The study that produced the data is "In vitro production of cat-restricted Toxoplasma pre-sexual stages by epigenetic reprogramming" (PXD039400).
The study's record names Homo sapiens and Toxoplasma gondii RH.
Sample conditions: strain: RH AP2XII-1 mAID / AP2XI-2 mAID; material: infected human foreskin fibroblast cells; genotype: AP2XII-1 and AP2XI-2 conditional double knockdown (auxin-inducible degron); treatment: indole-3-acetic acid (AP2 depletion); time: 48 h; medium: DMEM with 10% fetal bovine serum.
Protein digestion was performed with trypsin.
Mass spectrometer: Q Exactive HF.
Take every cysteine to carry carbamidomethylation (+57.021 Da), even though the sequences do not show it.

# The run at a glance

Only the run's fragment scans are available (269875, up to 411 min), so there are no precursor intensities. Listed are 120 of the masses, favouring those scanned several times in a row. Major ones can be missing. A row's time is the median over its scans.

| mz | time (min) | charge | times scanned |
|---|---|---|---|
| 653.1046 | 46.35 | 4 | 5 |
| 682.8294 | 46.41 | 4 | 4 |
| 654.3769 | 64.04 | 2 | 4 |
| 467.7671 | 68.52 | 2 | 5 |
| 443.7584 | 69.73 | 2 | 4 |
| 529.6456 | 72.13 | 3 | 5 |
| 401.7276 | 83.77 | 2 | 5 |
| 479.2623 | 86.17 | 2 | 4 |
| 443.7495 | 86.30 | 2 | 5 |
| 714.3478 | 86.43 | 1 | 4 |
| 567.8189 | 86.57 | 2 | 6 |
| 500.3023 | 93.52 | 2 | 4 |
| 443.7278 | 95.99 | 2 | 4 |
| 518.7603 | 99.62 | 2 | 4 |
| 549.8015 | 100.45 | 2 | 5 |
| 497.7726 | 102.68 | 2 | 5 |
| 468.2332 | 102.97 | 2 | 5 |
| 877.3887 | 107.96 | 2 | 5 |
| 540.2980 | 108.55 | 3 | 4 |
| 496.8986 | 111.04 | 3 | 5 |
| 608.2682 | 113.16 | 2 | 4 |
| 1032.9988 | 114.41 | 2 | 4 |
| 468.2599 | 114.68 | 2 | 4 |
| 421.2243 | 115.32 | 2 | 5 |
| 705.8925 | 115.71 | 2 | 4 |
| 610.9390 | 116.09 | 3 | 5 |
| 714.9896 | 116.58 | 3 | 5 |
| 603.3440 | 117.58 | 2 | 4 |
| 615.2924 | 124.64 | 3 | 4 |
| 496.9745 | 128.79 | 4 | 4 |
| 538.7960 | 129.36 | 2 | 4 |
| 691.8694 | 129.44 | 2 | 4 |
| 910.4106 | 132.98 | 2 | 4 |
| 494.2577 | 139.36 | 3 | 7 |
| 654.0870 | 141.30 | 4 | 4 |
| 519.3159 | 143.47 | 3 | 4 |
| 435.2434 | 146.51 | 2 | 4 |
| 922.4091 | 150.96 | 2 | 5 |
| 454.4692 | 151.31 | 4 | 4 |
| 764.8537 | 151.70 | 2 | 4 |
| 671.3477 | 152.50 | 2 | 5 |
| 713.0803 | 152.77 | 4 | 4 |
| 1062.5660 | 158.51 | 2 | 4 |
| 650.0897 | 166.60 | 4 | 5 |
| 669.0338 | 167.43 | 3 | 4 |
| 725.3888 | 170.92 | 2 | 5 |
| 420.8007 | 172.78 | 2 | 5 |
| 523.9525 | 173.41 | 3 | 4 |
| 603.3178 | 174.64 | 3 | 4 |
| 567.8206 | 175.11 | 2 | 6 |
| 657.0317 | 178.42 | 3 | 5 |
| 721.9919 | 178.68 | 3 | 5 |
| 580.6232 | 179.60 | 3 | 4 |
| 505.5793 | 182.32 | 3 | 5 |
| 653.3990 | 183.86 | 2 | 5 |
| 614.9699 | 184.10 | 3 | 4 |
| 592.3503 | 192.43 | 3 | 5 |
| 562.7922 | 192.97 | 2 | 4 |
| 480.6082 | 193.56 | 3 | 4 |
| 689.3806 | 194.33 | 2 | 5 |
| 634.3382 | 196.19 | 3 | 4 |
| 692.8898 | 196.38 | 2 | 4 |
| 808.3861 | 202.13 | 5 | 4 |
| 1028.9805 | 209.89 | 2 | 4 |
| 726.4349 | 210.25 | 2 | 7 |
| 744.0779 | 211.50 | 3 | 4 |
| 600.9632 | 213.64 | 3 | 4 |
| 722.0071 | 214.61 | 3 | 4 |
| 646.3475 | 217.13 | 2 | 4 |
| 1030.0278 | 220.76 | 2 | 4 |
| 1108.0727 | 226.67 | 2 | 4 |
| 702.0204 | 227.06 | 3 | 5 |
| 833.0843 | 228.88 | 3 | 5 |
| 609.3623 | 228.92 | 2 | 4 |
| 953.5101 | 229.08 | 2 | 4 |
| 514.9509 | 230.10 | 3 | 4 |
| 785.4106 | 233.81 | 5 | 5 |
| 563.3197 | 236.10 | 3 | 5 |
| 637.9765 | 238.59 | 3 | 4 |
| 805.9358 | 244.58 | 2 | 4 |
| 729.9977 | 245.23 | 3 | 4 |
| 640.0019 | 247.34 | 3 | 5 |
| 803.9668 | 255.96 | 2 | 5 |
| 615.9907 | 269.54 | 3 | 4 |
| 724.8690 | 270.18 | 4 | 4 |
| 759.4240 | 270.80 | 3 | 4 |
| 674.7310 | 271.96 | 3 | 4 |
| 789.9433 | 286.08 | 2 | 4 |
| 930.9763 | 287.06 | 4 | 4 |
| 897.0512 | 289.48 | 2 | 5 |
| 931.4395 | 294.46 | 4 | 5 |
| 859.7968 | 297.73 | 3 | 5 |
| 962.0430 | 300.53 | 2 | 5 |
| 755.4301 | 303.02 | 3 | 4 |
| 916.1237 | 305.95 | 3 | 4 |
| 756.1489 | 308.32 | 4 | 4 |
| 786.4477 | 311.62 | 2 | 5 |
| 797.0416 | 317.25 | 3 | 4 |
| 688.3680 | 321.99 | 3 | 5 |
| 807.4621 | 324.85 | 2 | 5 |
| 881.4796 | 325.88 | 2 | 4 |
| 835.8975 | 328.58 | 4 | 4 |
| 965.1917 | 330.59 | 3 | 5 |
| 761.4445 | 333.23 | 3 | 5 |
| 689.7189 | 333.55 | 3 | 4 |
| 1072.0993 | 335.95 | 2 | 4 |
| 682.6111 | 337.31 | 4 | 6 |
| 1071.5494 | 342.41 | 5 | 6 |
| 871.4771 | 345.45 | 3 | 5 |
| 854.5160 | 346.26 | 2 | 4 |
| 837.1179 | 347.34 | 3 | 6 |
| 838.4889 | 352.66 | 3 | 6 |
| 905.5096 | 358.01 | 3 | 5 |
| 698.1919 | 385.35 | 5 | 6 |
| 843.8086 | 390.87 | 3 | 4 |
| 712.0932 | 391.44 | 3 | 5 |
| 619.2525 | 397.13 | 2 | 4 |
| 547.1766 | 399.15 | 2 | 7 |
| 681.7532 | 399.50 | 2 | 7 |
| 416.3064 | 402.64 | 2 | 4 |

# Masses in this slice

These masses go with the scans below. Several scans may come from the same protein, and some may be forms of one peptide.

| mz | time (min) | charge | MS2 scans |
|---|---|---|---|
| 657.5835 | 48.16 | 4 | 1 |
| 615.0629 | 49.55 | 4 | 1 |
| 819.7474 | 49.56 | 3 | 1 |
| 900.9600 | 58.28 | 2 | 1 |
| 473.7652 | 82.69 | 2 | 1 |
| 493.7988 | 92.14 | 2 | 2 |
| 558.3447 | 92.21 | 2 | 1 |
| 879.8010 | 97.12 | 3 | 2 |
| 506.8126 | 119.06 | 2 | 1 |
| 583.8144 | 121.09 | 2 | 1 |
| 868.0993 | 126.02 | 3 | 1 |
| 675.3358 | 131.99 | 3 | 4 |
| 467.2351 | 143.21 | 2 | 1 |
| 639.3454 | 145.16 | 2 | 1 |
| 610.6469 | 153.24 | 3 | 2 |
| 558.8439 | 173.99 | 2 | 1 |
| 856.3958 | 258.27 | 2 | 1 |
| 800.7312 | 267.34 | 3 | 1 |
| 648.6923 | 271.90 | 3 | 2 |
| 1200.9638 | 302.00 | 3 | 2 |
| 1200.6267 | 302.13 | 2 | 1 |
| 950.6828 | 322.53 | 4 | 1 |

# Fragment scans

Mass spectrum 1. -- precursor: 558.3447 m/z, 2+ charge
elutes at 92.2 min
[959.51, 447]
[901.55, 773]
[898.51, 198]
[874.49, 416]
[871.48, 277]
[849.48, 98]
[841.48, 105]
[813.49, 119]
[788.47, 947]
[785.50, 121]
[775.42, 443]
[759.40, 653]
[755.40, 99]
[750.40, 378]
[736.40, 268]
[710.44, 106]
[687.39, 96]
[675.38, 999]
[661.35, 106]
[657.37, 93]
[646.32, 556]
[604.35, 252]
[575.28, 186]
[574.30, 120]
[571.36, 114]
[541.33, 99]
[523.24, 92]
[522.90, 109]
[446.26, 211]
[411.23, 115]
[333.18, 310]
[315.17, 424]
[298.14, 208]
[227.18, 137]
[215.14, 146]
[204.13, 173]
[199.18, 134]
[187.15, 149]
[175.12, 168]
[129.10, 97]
Proposed peptide: TLLIATSVAAR [0.99]
Protein: RNA helicase (BN1205_052310, V4Z819, Toxoplasma gondii)
Assigned peaks: 675.38 y7 | 788.47 y8 | 901.55 y9 | 604.35 y6 | 175.12 y1 | 187.15 a2 | 215.14 b2 | 657.37 y7-H2O

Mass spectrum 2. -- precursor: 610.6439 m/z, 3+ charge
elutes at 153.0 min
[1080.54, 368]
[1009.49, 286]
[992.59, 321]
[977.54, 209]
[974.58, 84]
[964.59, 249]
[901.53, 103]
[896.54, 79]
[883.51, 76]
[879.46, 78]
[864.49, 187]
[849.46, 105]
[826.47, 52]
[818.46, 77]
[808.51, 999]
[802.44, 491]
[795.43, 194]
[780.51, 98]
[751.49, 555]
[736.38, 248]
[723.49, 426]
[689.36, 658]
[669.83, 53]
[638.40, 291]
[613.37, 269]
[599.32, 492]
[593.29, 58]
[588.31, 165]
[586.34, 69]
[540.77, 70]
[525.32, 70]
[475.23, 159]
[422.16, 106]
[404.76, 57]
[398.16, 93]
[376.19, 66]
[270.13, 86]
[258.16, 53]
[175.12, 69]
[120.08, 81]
Proposed peptide: LFDVQFACLHPQQAR [0.99]
Protein: RED family protein (BN1205_002510, B6KHE7, Toxoplasma gondii)
Assigned peaks: 599.32 y5 | 1080.54 y9 | 1009.49 y8 | 736.38 y6 | 849.46 y7 | 120.08 imm. F | 540.77 y9 2+ | 175.12 y1 | 376.19 b3 | 669.83 y11-NH3 2+

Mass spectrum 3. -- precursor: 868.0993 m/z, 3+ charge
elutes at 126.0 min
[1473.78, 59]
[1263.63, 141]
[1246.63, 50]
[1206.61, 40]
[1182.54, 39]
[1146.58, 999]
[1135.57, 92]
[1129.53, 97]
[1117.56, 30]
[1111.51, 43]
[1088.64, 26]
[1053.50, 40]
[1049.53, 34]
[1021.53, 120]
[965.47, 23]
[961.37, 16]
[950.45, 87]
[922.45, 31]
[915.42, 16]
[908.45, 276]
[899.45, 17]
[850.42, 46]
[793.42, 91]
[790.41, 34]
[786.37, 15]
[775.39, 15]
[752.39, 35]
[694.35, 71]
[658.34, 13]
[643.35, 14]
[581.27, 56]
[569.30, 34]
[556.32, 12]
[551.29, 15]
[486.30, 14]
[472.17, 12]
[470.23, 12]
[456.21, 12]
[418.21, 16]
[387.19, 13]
Proposed peptide: ETSGDAGQKPSAPLGANIDVIYGGER [0.90]
Protein: RNA helicase (BN1205_052310, V4Z819, Toxoplasma gondii)
Assigned peaks: 908.45 y8 | 1263.63 y12 | 1021.53 y9 | 1129.53 b12 | 1135.57 y10 | 793.42 y7 | 694.35 y6 | 1473.78 y14 | 581.27 y5 | 1246.63 y12-NH3 | 1111.51 b12-H2O | 1206.61 y11 | 1117.56 y10-H2O | 418.21 y4 | 472.17 b5-H2O
Apparently also in the isolation window: LGTDTVPVCFSPANVR, charge 2, m/z 866.94; its peaks: 387.19 b4 | 556.32 y5 | 643.35 y6 | 950.45 y8 | 1049.53 y9 | 1146.58 y10

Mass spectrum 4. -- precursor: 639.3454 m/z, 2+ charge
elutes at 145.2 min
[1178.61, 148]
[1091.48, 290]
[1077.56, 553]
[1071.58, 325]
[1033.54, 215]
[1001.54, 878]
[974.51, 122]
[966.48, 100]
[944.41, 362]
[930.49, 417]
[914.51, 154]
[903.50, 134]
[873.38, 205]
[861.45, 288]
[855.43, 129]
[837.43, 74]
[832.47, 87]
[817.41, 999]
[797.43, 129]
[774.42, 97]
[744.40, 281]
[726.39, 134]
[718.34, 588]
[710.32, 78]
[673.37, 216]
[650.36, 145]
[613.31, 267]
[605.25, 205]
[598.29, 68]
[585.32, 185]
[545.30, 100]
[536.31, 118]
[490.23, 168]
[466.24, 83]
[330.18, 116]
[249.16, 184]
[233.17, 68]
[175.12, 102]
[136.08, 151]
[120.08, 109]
Proposed peptide: VTFIVLDEADR [0.99]
Protein: RNA helicase (BN1205_052310, V4Z819, Toxoplasma gondii)
Assigned peaks: 817.41 y7 | 718.34 y6 | 1077.56 y9 | 930.49 y8 | 605.25 y5 | 490.23 y4 | 1178.61 y10 | 330.18 b3-H2O | 120.08 imm. F | 175.12 y1

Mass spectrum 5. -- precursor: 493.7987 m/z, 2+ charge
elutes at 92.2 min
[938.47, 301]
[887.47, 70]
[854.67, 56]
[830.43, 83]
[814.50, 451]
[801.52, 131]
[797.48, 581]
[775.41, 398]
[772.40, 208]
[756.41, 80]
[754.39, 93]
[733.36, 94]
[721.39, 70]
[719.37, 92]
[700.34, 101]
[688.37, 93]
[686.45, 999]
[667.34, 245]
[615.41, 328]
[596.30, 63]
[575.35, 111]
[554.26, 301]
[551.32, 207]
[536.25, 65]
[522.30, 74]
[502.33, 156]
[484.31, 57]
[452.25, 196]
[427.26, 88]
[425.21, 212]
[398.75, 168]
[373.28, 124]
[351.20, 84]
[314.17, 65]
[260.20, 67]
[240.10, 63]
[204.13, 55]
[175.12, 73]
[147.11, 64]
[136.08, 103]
Proposed peptide: ATQALELLK [0.99]
Protein: RNA helicase (BN1205_052310, V4Z819, Toxoplasma gondii)
Assigned peaks: 686.45 y6 | 797.48 y7-NH3 | 814.50 y7 | 615.41 y5 | 398.75 y7-H2O 2+ | 502.33 y4 | 373.28 y3 | 427.26 int ALEL | 260.20 y2 | 314.17 int ALE | 147.11 y1 | 596.30 b6-H2O | 484.31 y4-H2O

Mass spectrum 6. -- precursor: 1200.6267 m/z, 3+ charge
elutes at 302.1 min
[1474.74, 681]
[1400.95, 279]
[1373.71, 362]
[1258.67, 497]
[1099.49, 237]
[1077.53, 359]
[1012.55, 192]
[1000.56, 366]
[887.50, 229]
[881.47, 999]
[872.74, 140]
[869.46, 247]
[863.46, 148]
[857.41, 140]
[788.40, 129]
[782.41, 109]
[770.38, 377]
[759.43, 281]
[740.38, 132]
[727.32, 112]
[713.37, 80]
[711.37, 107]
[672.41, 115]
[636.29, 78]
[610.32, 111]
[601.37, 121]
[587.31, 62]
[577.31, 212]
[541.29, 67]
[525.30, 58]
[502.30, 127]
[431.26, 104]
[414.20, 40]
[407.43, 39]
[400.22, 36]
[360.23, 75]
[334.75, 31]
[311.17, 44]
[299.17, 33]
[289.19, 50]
Proposed peptide: GAAVDPVTGLPVNFSAATVLSSATDGNSLQSAVAAAAAK [0.90]
Protein: RNA helicase (BN1205_052310, V4Z819, Toxoplasma gondii)
Assigned peaks: 881.47 b10 | 1474.74 y16 | 1258.67 y14 | 1373.71 y15 | 759.43 y9 | 887.50 y10 | 863.46 b10-H2O | 502.30 y6 | 601.37 y7 | 672.41 y8 | 610.32 b7 | 711.37 b8 | 431.26 y5 | 360.23 y4 | 289.19 y3 | 311.17 int PVN | 414.20 b5 | 400.22 int LQSA | 299.17 b4

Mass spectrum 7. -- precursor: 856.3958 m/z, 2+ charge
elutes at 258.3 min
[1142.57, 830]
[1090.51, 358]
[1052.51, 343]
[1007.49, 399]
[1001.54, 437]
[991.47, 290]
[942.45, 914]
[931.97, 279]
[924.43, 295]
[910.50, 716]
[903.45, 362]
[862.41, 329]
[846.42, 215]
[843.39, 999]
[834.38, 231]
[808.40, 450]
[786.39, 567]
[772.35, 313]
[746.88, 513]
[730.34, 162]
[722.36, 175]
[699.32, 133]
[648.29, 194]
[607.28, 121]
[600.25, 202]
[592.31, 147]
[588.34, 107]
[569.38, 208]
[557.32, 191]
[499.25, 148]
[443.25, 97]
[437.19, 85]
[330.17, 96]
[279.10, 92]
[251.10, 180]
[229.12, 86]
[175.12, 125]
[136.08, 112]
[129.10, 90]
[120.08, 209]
Proposed peptide: unassigned

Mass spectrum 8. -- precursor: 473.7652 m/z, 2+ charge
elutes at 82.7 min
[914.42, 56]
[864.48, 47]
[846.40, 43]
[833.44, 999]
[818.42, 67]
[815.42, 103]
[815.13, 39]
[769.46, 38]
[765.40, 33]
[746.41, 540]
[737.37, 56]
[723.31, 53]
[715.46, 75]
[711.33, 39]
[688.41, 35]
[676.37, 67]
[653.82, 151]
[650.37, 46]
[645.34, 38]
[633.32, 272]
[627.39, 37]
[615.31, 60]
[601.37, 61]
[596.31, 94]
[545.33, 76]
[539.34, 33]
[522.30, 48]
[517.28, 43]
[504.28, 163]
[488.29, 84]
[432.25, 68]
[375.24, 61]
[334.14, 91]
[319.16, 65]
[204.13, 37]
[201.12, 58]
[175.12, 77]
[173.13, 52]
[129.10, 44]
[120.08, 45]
Proposed peptide: ISLEEISR [0.65] or ISLEELSR [0.30]
These differ only by I and L, which have the same mass.
Protein: RNA helicase (BN1205_052310, V4Z819, Toxoplasma gondii)
Assigned peaks (first sequence): 833.44 y7 | 746.41 y6 | 633.32 y5 | 504.28 y4 | 815.42 y7-H2O | 175.12 y1 | 375.24 y3 | 615.31 y5-H2O | 201.12 b2 | 173.13 a2
Apparently also in the isolation window: LSAMILDGK, charge 2, m/z 474.27; its peaks: 204.13 y2 | 319.16 y3 | 432.25 y4 | 545.33 y5 | 676.37 y6

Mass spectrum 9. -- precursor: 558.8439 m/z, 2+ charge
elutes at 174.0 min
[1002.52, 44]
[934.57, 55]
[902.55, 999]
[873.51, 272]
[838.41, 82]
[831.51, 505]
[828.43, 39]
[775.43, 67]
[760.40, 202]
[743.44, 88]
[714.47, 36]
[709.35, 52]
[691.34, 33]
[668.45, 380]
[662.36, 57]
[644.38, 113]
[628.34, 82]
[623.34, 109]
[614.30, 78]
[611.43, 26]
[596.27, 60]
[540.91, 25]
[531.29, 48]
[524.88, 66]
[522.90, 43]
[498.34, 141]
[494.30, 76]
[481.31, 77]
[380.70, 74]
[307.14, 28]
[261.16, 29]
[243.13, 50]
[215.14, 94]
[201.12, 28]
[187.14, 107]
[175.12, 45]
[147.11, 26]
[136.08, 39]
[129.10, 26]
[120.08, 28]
Proposed peptide: TLAYGLPLIR [0.99]
Protein: RNA helicase (BN1205_052310, V4Z819, Toxoplasma gondii)
Assigned peaks: 902.55 y8 | 831.51 y7 | 668.45 y6 | 498.34 y4 | 187.14 a2 | 215.14 b2 | 481.31 y4-NH3 | 175.12 y1 | 136.08 imm. Y | 611.43 y5

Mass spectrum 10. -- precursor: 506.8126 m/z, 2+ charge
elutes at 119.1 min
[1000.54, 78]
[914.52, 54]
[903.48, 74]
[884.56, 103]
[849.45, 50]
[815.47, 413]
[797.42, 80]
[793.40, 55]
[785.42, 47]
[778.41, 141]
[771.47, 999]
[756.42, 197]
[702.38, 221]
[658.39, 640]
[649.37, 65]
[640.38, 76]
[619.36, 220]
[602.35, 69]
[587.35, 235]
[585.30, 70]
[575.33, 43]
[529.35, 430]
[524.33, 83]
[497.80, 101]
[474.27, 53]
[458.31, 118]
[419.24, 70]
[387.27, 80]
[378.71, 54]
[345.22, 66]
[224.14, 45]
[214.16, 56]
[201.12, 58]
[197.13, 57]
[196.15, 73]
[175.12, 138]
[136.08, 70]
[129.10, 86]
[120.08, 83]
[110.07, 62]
Proposed peptide: QLLEALAVR [0.99]
Protein: RNA helicase (BN1205_052310, V4Z819, Toxoplasma gondii)
Assigned peaks: 771.47 y7 | 658.39 y6 | 529.35 y5 | 175.12 y1 | 458.31 y4 | 884.56 y8 | 497.80 precursor-H2O 2+ | 640.38 y6-H2O | 345.22 y3 | 214.16 a2 | 224.14 b2-H2O
Apparently also in the isolation window: QTMGTPFHSIPFR, charge 3, m/z 506.92; its peaks: 419.24 y3 | 619.36 y5 | 756.42 y6 | 1000.54 y8

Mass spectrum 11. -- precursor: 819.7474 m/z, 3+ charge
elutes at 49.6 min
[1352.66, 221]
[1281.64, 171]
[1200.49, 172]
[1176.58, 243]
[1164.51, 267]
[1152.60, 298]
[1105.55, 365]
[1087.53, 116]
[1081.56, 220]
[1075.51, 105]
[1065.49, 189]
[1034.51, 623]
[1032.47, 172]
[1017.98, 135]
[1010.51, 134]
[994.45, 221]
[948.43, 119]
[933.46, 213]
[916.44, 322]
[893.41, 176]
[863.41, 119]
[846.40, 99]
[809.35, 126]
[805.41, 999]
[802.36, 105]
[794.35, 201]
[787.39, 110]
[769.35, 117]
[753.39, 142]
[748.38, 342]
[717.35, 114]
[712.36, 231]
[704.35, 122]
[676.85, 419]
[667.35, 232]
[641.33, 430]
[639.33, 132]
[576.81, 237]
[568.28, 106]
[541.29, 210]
Proposed peptide: KIERPEQEAAEAATQGPTSQTSK [0.90]
Protein: RNA helicase (BN1205_052310, V4Z819, Toxoplasma gondii)
Assigned peaks: 805.41 y8 | 1034.51 y10 | 641.33 b11 2+ | 676.85 b12 2+ | 1105.55 y11 | 748.38 y7 | 916.44 y9-NH3 | 1152.60 b10 | 1176.58 y12 | 576.81 b10 2+ | 712.36 b13 2+ | 1081.56 b9 | 933.46 y9 | 541.29 b9 2+ | 1281.64 b11 | 1087.53 y11-H2O | 787.39 y8-H2O | 568.28 b10-NH3 2+

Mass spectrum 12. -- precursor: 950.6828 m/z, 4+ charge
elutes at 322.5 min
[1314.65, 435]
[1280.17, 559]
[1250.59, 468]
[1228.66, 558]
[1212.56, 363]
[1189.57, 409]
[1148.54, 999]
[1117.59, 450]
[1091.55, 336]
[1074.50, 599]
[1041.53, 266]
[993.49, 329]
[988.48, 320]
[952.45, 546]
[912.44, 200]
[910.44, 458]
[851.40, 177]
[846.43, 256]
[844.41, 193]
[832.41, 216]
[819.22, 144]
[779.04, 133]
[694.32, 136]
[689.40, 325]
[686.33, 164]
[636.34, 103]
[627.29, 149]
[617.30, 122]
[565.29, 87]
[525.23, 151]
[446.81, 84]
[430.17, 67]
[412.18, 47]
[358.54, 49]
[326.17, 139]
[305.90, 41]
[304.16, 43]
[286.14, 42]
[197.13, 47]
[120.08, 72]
Proposed peptide: TQSENTADDPLDAFM(ox)TALESEAKEELDAAKEEER [0.60]
Protein: RNA helicase (BN1205_052310, V4Z819, Toxoplasma gondii), if the peptide is right
Assigned peaks: 1074.50 y19 2+ | 1189.57 y10 | 1212.56 y21-H2O 2+ | 988.48 y17 2+ | 832.41 y7 | 120.08 imm. F | 304.16 y2

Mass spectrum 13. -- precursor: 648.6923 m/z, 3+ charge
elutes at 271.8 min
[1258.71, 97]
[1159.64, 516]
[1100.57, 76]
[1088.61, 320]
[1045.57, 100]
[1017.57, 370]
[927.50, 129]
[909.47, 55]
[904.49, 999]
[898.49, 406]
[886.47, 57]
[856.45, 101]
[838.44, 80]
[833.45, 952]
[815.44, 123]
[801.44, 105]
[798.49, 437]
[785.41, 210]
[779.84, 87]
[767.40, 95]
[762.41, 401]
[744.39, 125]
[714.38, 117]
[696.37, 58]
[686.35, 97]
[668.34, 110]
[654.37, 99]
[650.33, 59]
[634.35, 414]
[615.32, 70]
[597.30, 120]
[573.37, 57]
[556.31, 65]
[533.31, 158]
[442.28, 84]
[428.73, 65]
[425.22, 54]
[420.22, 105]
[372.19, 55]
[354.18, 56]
Proposed peptide: AAASAAATAVAALAAQTLSASR [0.99]
Protein: RNA helicase (BN1205_052310, V4Z819, Toxoplasma gondii)
Assigned peaks: 904.49 y9 | 833.45 y8 | 1159.64 y12 | 634.35 y6 | 762.41 y7 | 1017.57 y10 | 1088.61 y11 | 785.41 b10 | 533.31 y5 | 927.50 b12 | 744.39 y7-H2O | 815.44 y8-H2O | 597.30 b8-H2O | 668.34 b9-H2O | 420.22 y4 | 856.45 b11 | 1258.71 y13 | 686.35 b9 | 767.40 b10-H2O | 838.44 b11-H2O | 615.32 b8 | 886.47 y9-H2O | 354.18 b5-H2O | 372.19 b5 | 909.47 b12-H2O | 425.22 b6-H2O

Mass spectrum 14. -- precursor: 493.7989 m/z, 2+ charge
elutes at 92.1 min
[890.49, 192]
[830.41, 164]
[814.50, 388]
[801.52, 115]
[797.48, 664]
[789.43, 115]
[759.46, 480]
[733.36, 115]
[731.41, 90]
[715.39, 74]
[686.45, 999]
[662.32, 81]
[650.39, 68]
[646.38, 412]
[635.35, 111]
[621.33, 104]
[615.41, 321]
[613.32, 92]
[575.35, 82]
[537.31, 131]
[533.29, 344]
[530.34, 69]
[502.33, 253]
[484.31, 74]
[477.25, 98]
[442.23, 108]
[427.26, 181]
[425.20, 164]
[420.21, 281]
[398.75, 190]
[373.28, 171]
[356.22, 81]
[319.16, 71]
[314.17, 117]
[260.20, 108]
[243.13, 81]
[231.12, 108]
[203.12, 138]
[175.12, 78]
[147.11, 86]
The same precursor as scan 5 and at about the same time. Recurring here: scan 5's y1, y2, y3, y4, y5, y6 and y7.
Proposed peptide: ATQALELLK [0.99]
Protein: RNA helicase (BN1205_052310, V4Z819, Toxoplasma gondii)
Assigned peaks: 686.45 y6 | 797.48 y7-NH3 | 814.50 y7 | 615.41 y5 | 502.33 y4 | 398.75 y7-H2O 2+ | 427.26 int ALEL | 373.28 y3 | 314.17 int ALE | 442.23 int QALE | 260.20 y2 | 147.11 y1 | 243.13 int LE | 356.22 int LEL | 484.31 y4-H2O

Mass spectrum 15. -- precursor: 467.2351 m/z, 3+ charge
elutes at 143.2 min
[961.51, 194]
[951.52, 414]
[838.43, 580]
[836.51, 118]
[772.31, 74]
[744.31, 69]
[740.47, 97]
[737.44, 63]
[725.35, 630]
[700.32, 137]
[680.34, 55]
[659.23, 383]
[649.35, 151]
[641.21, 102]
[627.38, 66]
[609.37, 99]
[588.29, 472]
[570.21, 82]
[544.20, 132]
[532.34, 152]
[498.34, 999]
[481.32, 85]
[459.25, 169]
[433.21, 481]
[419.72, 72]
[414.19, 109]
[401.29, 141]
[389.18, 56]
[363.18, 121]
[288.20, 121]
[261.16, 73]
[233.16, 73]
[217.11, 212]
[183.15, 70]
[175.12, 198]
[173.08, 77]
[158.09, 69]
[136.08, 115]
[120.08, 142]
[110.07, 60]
Proposed peptide: DRDDEEAAPLLR [0.40]
Assigned peaks: 498.34 y4 | 175.12 y1 | 401.29 y3 | 288.20 y2 | 481.32 y4-NH3 | 158.09 y1-NH3

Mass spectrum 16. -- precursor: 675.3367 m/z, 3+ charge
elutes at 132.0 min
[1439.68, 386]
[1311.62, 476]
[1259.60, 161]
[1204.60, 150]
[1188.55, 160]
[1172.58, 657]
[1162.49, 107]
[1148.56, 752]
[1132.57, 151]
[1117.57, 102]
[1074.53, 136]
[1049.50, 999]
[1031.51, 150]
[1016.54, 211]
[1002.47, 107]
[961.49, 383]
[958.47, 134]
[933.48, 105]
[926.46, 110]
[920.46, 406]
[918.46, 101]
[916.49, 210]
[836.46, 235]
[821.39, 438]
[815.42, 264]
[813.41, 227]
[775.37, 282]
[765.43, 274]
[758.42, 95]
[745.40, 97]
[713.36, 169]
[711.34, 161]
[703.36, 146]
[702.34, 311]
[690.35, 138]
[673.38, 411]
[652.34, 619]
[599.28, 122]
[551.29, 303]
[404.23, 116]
Proposed peptide: TAANVQQYVEVMEEERK [0.90]
Protein: RNA helicase (BN1205_052310, V4Z819, Toxoplasma gondii)
Assigned peaks: 1049.50 y8 | 1148.56 y9 | 1311.62 y10 | 821.39 y6 | 920.46 y7 | 1439.68 y11 | 775.37 y12-H2O 2+ | 713.36 b7 | 711.34 y11-H2O 2+ | 690.35 y5 | 958.47 b9-NH3 | 926.46 y15 2+

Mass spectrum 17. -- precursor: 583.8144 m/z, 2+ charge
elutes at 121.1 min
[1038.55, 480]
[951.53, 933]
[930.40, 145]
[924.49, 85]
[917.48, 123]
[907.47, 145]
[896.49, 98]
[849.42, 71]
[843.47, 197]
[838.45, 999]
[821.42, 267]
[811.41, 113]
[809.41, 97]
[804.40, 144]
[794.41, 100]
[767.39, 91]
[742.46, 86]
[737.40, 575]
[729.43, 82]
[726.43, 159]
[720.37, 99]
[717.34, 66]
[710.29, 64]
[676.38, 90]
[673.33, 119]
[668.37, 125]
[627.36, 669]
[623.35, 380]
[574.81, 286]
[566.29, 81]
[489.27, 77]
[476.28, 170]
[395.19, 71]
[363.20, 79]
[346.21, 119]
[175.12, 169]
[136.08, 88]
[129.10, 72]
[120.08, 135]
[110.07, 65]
Proposed peptide: QSLTNFLTSR [0.99]
Protein: RNA helicase (BN1205_052310, V4Z819, Toxoplasma gondii)
Assigned peaks: 838.45 y7 | 951.53 y8 | 737.40 y6 | 1038.55 y9 | 623.35 y5 | 574.81 precursor-H2O 2+ | 821.42 y7-NH3 | 476.28 y4 | 175.12 y1 | 120.08 imm. F | 673.33 b6-H2O | 720.37 y6-NH3 | 363.20 y3

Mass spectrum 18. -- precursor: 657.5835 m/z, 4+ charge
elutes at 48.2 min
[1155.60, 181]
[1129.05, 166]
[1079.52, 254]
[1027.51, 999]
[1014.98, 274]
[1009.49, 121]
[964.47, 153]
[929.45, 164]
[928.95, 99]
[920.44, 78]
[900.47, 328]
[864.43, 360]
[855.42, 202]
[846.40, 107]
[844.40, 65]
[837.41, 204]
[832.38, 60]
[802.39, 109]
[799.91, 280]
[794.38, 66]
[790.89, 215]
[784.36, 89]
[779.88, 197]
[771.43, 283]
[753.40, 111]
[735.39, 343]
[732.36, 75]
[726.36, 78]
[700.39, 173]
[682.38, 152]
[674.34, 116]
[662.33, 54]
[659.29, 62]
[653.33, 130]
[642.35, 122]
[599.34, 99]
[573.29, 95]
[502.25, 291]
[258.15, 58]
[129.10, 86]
Proposed peptide: KLEVETAEEEGEKKPQQTAPEEK [0.99]
Protein: RNA helicase (BN1205_052310, V4Z819, Toxoplasma gondii)
Assigned peaks: 1027.51 y9 | 864.43 y15 2+ | 735.39 y13 2+ | 900.47 b8 | 502.25 y4 | 771.43 b7 | 799.91 y14 2+ | 1014.98 y18 2+ | 1079.52 y19 2+ | 790.89 y14-H2O 2+ | 855.42 y15-H2O 2+ | 1155.60 y10 | 700.39 b6 | 1129.05 y20 2+ | 929.45 y16 2+ M+1 | 964.47 y17 2+ | 682.38 b6-H2O | 653.33 precursor-NH3 4+ | 642.35 y11 2+ | 1009.49 y9-H2O | 674.34 y6 | 802.39 y7 | 599.34 b5 | 928.95 y16 2+ | 573.29 y5 | 129.10 y1-H2O | 920.44 y16-NH3 2+ | 258.15 y2-H2O

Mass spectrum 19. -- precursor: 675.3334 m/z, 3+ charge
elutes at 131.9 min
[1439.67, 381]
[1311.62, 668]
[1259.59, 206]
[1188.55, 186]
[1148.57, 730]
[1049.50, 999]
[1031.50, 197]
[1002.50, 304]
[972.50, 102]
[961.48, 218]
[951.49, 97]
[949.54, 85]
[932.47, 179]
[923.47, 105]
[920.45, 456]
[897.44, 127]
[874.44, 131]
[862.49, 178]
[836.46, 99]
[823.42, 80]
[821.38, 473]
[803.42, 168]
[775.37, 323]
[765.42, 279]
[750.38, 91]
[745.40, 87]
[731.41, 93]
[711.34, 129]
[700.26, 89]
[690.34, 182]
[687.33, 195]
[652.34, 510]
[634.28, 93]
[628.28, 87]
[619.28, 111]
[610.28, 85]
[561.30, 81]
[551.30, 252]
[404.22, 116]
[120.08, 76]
Same precursor as scan 16 and at about the same time. Shared peaks include that scan's y5, y6, y7, y8, y9, y10 and y11.
Proposed peptide: TAANVQQYVEVMEEERK [0.99]
Protein: RNA helicase (BN1205_052310, V4Z819, Toxoplasma gondii)
Assigned peaks: 1049.50 y8 | 1148.57 y9 | 1311.62 y10 | 821.38 y6 | 920.45 y7 | 1439.67 y11 | 775.37 y12-H2O 2+ | 1031.50 y8-H2O | 690.34 y5 | 711.34 y11-H2O 2+ | 561.30 y4

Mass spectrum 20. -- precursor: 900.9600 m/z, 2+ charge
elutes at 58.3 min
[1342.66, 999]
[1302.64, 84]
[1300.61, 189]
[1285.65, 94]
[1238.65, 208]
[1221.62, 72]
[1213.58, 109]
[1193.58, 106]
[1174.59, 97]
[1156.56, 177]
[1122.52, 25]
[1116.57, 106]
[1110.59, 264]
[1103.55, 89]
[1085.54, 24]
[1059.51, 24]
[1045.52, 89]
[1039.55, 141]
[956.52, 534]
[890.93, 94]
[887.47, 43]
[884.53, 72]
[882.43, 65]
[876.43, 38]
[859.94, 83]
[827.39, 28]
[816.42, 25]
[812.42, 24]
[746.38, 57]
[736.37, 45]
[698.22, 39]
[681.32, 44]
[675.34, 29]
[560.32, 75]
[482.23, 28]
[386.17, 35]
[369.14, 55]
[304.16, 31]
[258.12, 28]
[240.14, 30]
Proposed peptide: QEQIQAM(ox)PLADSQAVR [0.90]
Protein: Plectin (PLEC, Q15149, Homo sapiens)
Assigned peaks: 956.52 y9 | 1110.59 y11-CH4SO | 1238.65 y12-CH4SO | 1156.56 y11-H2O | 1039.55 y10-CH4SO | 1174.59 y11 | 1103.55 y10 | 1302.64 y12 | 560.32 y5 | 746.38 y7 | 369.14 b3-NH3 | 681.32 b6-NH3 | 386.17 b3 | 675.34 y6 | 482.23 b4-NH3 | 1085.54 y10-H2O

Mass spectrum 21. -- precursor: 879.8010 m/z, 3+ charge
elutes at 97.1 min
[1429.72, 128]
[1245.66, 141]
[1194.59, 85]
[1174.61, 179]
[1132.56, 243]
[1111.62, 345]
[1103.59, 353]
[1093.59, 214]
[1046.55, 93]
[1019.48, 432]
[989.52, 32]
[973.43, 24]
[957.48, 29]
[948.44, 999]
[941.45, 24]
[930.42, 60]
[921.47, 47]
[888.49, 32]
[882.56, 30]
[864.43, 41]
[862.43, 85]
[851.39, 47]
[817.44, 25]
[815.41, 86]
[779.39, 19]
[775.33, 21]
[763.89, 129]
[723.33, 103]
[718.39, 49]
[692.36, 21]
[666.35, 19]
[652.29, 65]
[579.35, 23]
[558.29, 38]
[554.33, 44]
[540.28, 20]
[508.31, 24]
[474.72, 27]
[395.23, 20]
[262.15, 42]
Proposed peptide: ALQQLKPTSGSPPSLLAPQASTSDSR [0.90]
Protein: RNA helicase (BN1205_052310, V4Z819, Toxoplasma gondii)
Assigned peaks: 948.44 y9 | 1019.48 y10 | 1111.62 b11 | 1132.56 y11 | 1093.59 b11-H2O | 1245.66 y12 | 763.89 y15 2+ | 1429.72 y14 | 723.33 y7 | 652.29 y6 | 930.42 y9-H2O | 851.39 y8 | 921.47 y19-NH3 2+ | 554.33 b5 | 262.15 y2 | 474.72 y9 2+ | 579.35 int PPSLLA | 395.23 int PPSL

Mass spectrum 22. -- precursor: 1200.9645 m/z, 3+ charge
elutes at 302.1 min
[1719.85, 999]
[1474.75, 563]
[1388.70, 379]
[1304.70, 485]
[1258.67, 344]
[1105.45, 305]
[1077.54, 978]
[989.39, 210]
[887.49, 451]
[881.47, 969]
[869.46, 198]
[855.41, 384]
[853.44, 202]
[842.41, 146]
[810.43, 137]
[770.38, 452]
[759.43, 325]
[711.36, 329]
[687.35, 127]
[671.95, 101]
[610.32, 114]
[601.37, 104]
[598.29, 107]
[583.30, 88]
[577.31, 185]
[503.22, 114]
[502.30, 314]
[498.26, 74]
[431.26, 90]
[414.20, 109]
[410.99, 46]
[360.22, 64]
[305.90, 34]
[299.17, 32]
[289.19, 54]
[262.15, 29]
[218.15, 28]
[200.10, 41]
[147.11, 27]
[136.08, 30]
Proposed peptide: GAAVDPVTGLPVNFSAATVLSSATDGNSLQSAVAAAAAK picked at isotope +1 [0.95]
Protein: RNA helicase (BN1205_052310, V4Z819, Toxoplasma gondii)
Assigned peaks: 1719.85 y19 | 881.47 b10 | 1474.75 y16 | 887.49 y10 | 1258.67 y14 | 711.36 b8 | 759.43 y9 | 502.30 y6 | 687.35 y15 2+ | 610.32 b7 | 414.20 b5 | 601.37 y7 | 431.26 y5 | 360.22 y4 | 289.19 y3 | 200.10 b3 | 299.17 b4 | 218.15 y2 | 147.11 y1

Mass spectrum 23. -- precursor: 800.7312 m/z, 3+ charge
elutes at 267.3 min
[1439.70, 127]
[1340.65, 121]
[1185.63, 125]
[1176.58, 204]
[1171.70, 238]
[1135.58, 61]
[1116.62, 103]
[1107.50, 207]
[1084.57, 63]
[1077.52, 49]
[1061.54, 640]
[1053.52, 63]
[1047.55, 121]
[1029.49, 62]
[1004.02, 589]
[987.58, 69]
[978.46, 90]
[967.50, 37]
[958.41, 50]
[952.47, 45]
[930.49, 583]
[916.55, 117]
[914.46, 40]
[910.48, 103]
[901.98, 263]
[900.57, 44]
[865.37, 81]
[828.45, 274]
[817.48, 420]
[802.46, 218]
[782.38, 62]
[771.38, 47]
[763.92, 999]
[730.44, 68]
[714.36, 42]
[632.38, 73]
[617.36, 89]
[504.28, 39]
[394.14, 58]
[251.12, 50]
Proposed peptide: MFDFGFEPQVTSIIASSRPDR [0.90]
Protein: RNA helicase (BN1205_052310, V4Z819, Toxoplasma gondii)
Assigned peaks: 763.92 y14 2+ | 1061.54 y19 2+ | 1004.02 y18 2+ | 930.49 y17 2+ | 901.98 y16 2+ | 1185.63 y11-NH3 | 1084.57 y10-NH3 | 394.14 b3 | 251.12 a2 | 771.38 y7-NH3

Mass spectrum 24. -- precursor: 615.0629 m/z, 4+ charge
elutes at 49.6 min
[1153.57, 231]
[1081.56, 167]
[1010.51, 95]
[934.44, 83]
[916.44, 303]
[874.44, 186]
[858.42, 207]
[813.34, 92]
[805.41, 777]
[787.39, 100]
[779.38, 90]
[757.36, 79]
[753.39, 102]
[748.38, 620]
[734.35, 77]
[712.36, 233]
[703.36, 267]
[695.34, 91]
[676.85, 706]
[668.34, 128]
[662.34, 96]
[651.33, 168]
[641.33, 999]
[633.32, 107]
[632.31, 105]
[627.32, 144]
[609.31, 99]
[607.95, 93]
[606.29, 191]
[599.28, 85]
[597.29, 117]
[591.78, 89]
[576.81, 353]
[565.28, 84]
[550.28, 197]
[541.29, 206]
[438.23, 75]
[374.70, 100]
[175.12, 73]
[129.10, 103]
Same neutral mass as scan 11, in a different charge state and at about the same time. Recurring here: scan 11's b9 2+, b10 2+, b11 2+, b12 2+, b13 2+, y7 and y8.
Proposed peptide: KIERPEQEAAEAATQGPTSQTSK [0.90]
Protein: RNA helicase (BN1205_052310, V4Z819, Toxoplasma gondii)
Assigned peaks: 641.33 b11 2+ | 805.41 y8 | 676.85 b12 2+ | 748.38 y7 | 576.81 b10 2+ | 916.44 y9-NH3 | 703.36 b13-H2O 2+ | 712.36 b13 2+ | 541.29 b9 2+ | 550.28 y5 | 651.33 y6 | 668.34 b12-NH3 2+ | 633.32 y6-H2O | 129.10 y1-H2O | 374.70 y7 2+

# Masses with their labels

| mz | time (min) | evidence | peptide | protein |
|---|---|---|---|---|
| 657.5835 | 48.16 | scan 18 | KLEVETAEEEGEKKPQQTAPEEK | RNA helicase (V4Z819) |
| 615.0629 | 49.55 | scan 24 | KIERPEQEAAEAATQGPTSQTSK | RNA helicase (V4Z819) |
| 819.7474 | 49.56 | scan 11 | KIERPEQEAAEAATQGPTSQTSK | RNA helicase (V4Z819) |
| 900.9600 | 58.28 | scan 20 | QEQIQAM(ox)PLADSQAVR | PLEC |
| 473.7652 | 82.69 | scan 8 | ISLEEISR (I or L uncertain) | RNA helicase (V4Z819) |
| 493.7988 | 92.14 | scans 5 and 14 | ATQALELLK | RNA helicase (V4Z819) |
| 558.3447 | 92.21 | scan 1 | TLLIATSVAAR | RNA helicase (V4Z819) |
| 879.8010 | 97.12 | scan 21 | ALQQLKPTSGSPPSLLAPQASTSDSR | RNA helicase (V4Z819) |
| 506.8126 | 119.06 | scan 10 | QLLEALAVR | RNA helicase (V4Z819) |
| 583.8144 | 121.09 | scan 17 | QSLTNFLTSR | RNA helicase (V4Z819) |
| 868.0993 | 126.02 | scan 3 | ETSGDAGQKPSAPLGANIDVIYGGER | RNA helicase (V4Z819) |
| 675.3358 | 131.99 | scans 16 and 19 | TAANVQQYVEVMEEERK | RNA helicase (V4Z819) |
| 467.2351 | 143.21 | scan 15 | DRDDEEAAPLLR (only a guess) | - |
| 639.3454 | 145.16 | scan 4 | VTFIVLDEADR | RNA helicase (V4Z819) |
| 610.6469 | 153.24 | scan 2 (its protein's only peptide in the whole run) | LFDVQFACLHPQQAR | RED family protein (B6KHE7) (rests on one peptide) |
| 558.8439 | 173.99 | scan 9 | TLAYGLPLIR | RNA helicase (V4Z819) |
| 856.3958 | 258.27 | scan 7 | unassigned | - |
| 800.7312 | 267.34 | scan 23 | MFDFGFEPQVTSIIASSRPDR | RNA helicase (V4Z819) |
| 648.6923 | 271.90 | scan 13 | AAASAAATAVAALAAQTLSASR | RNA helicase (V4Z819) |
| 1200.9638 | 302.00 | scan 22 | GAAVDPVTGLPVNFSAATVLSSATDGNSLQSAVAAAAAK picked at isotope +1 | RNA helicase (V4Z819) |
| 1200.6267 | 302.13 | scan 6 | GAAVDPVTGLPVNFSAATVLSSATDGNSLQSAVAAAAAK | RNA helicase (V4Z819) |
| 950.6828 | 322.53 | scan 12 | TQSENTADDPLDAFM(ox)TALESEAKEELDAAKEEER (uncertain) | RNA helicase (V4Z819), if the peptide is right |

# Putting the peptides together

- Scans 1, 3, 4, 5, 6, 8, 9, 10, 11, 13, 14, 16, 17, 18, 19, 21, 22, 23 and 24: 15 peptides of RNA helicase (BN1205_052310, V4Z819, Toxoplasma gondii). These scans cover residues 292-314, 327-352, 412-433, 463-488, 643-650, 1024-1033, 1050-1072, 1166-1197, 1232-1248, 1314-1324, 1479-1517, 1614-1623, 1671-1679 and 1821-1829 of its 1850 residues. Scan 12 may belong here too.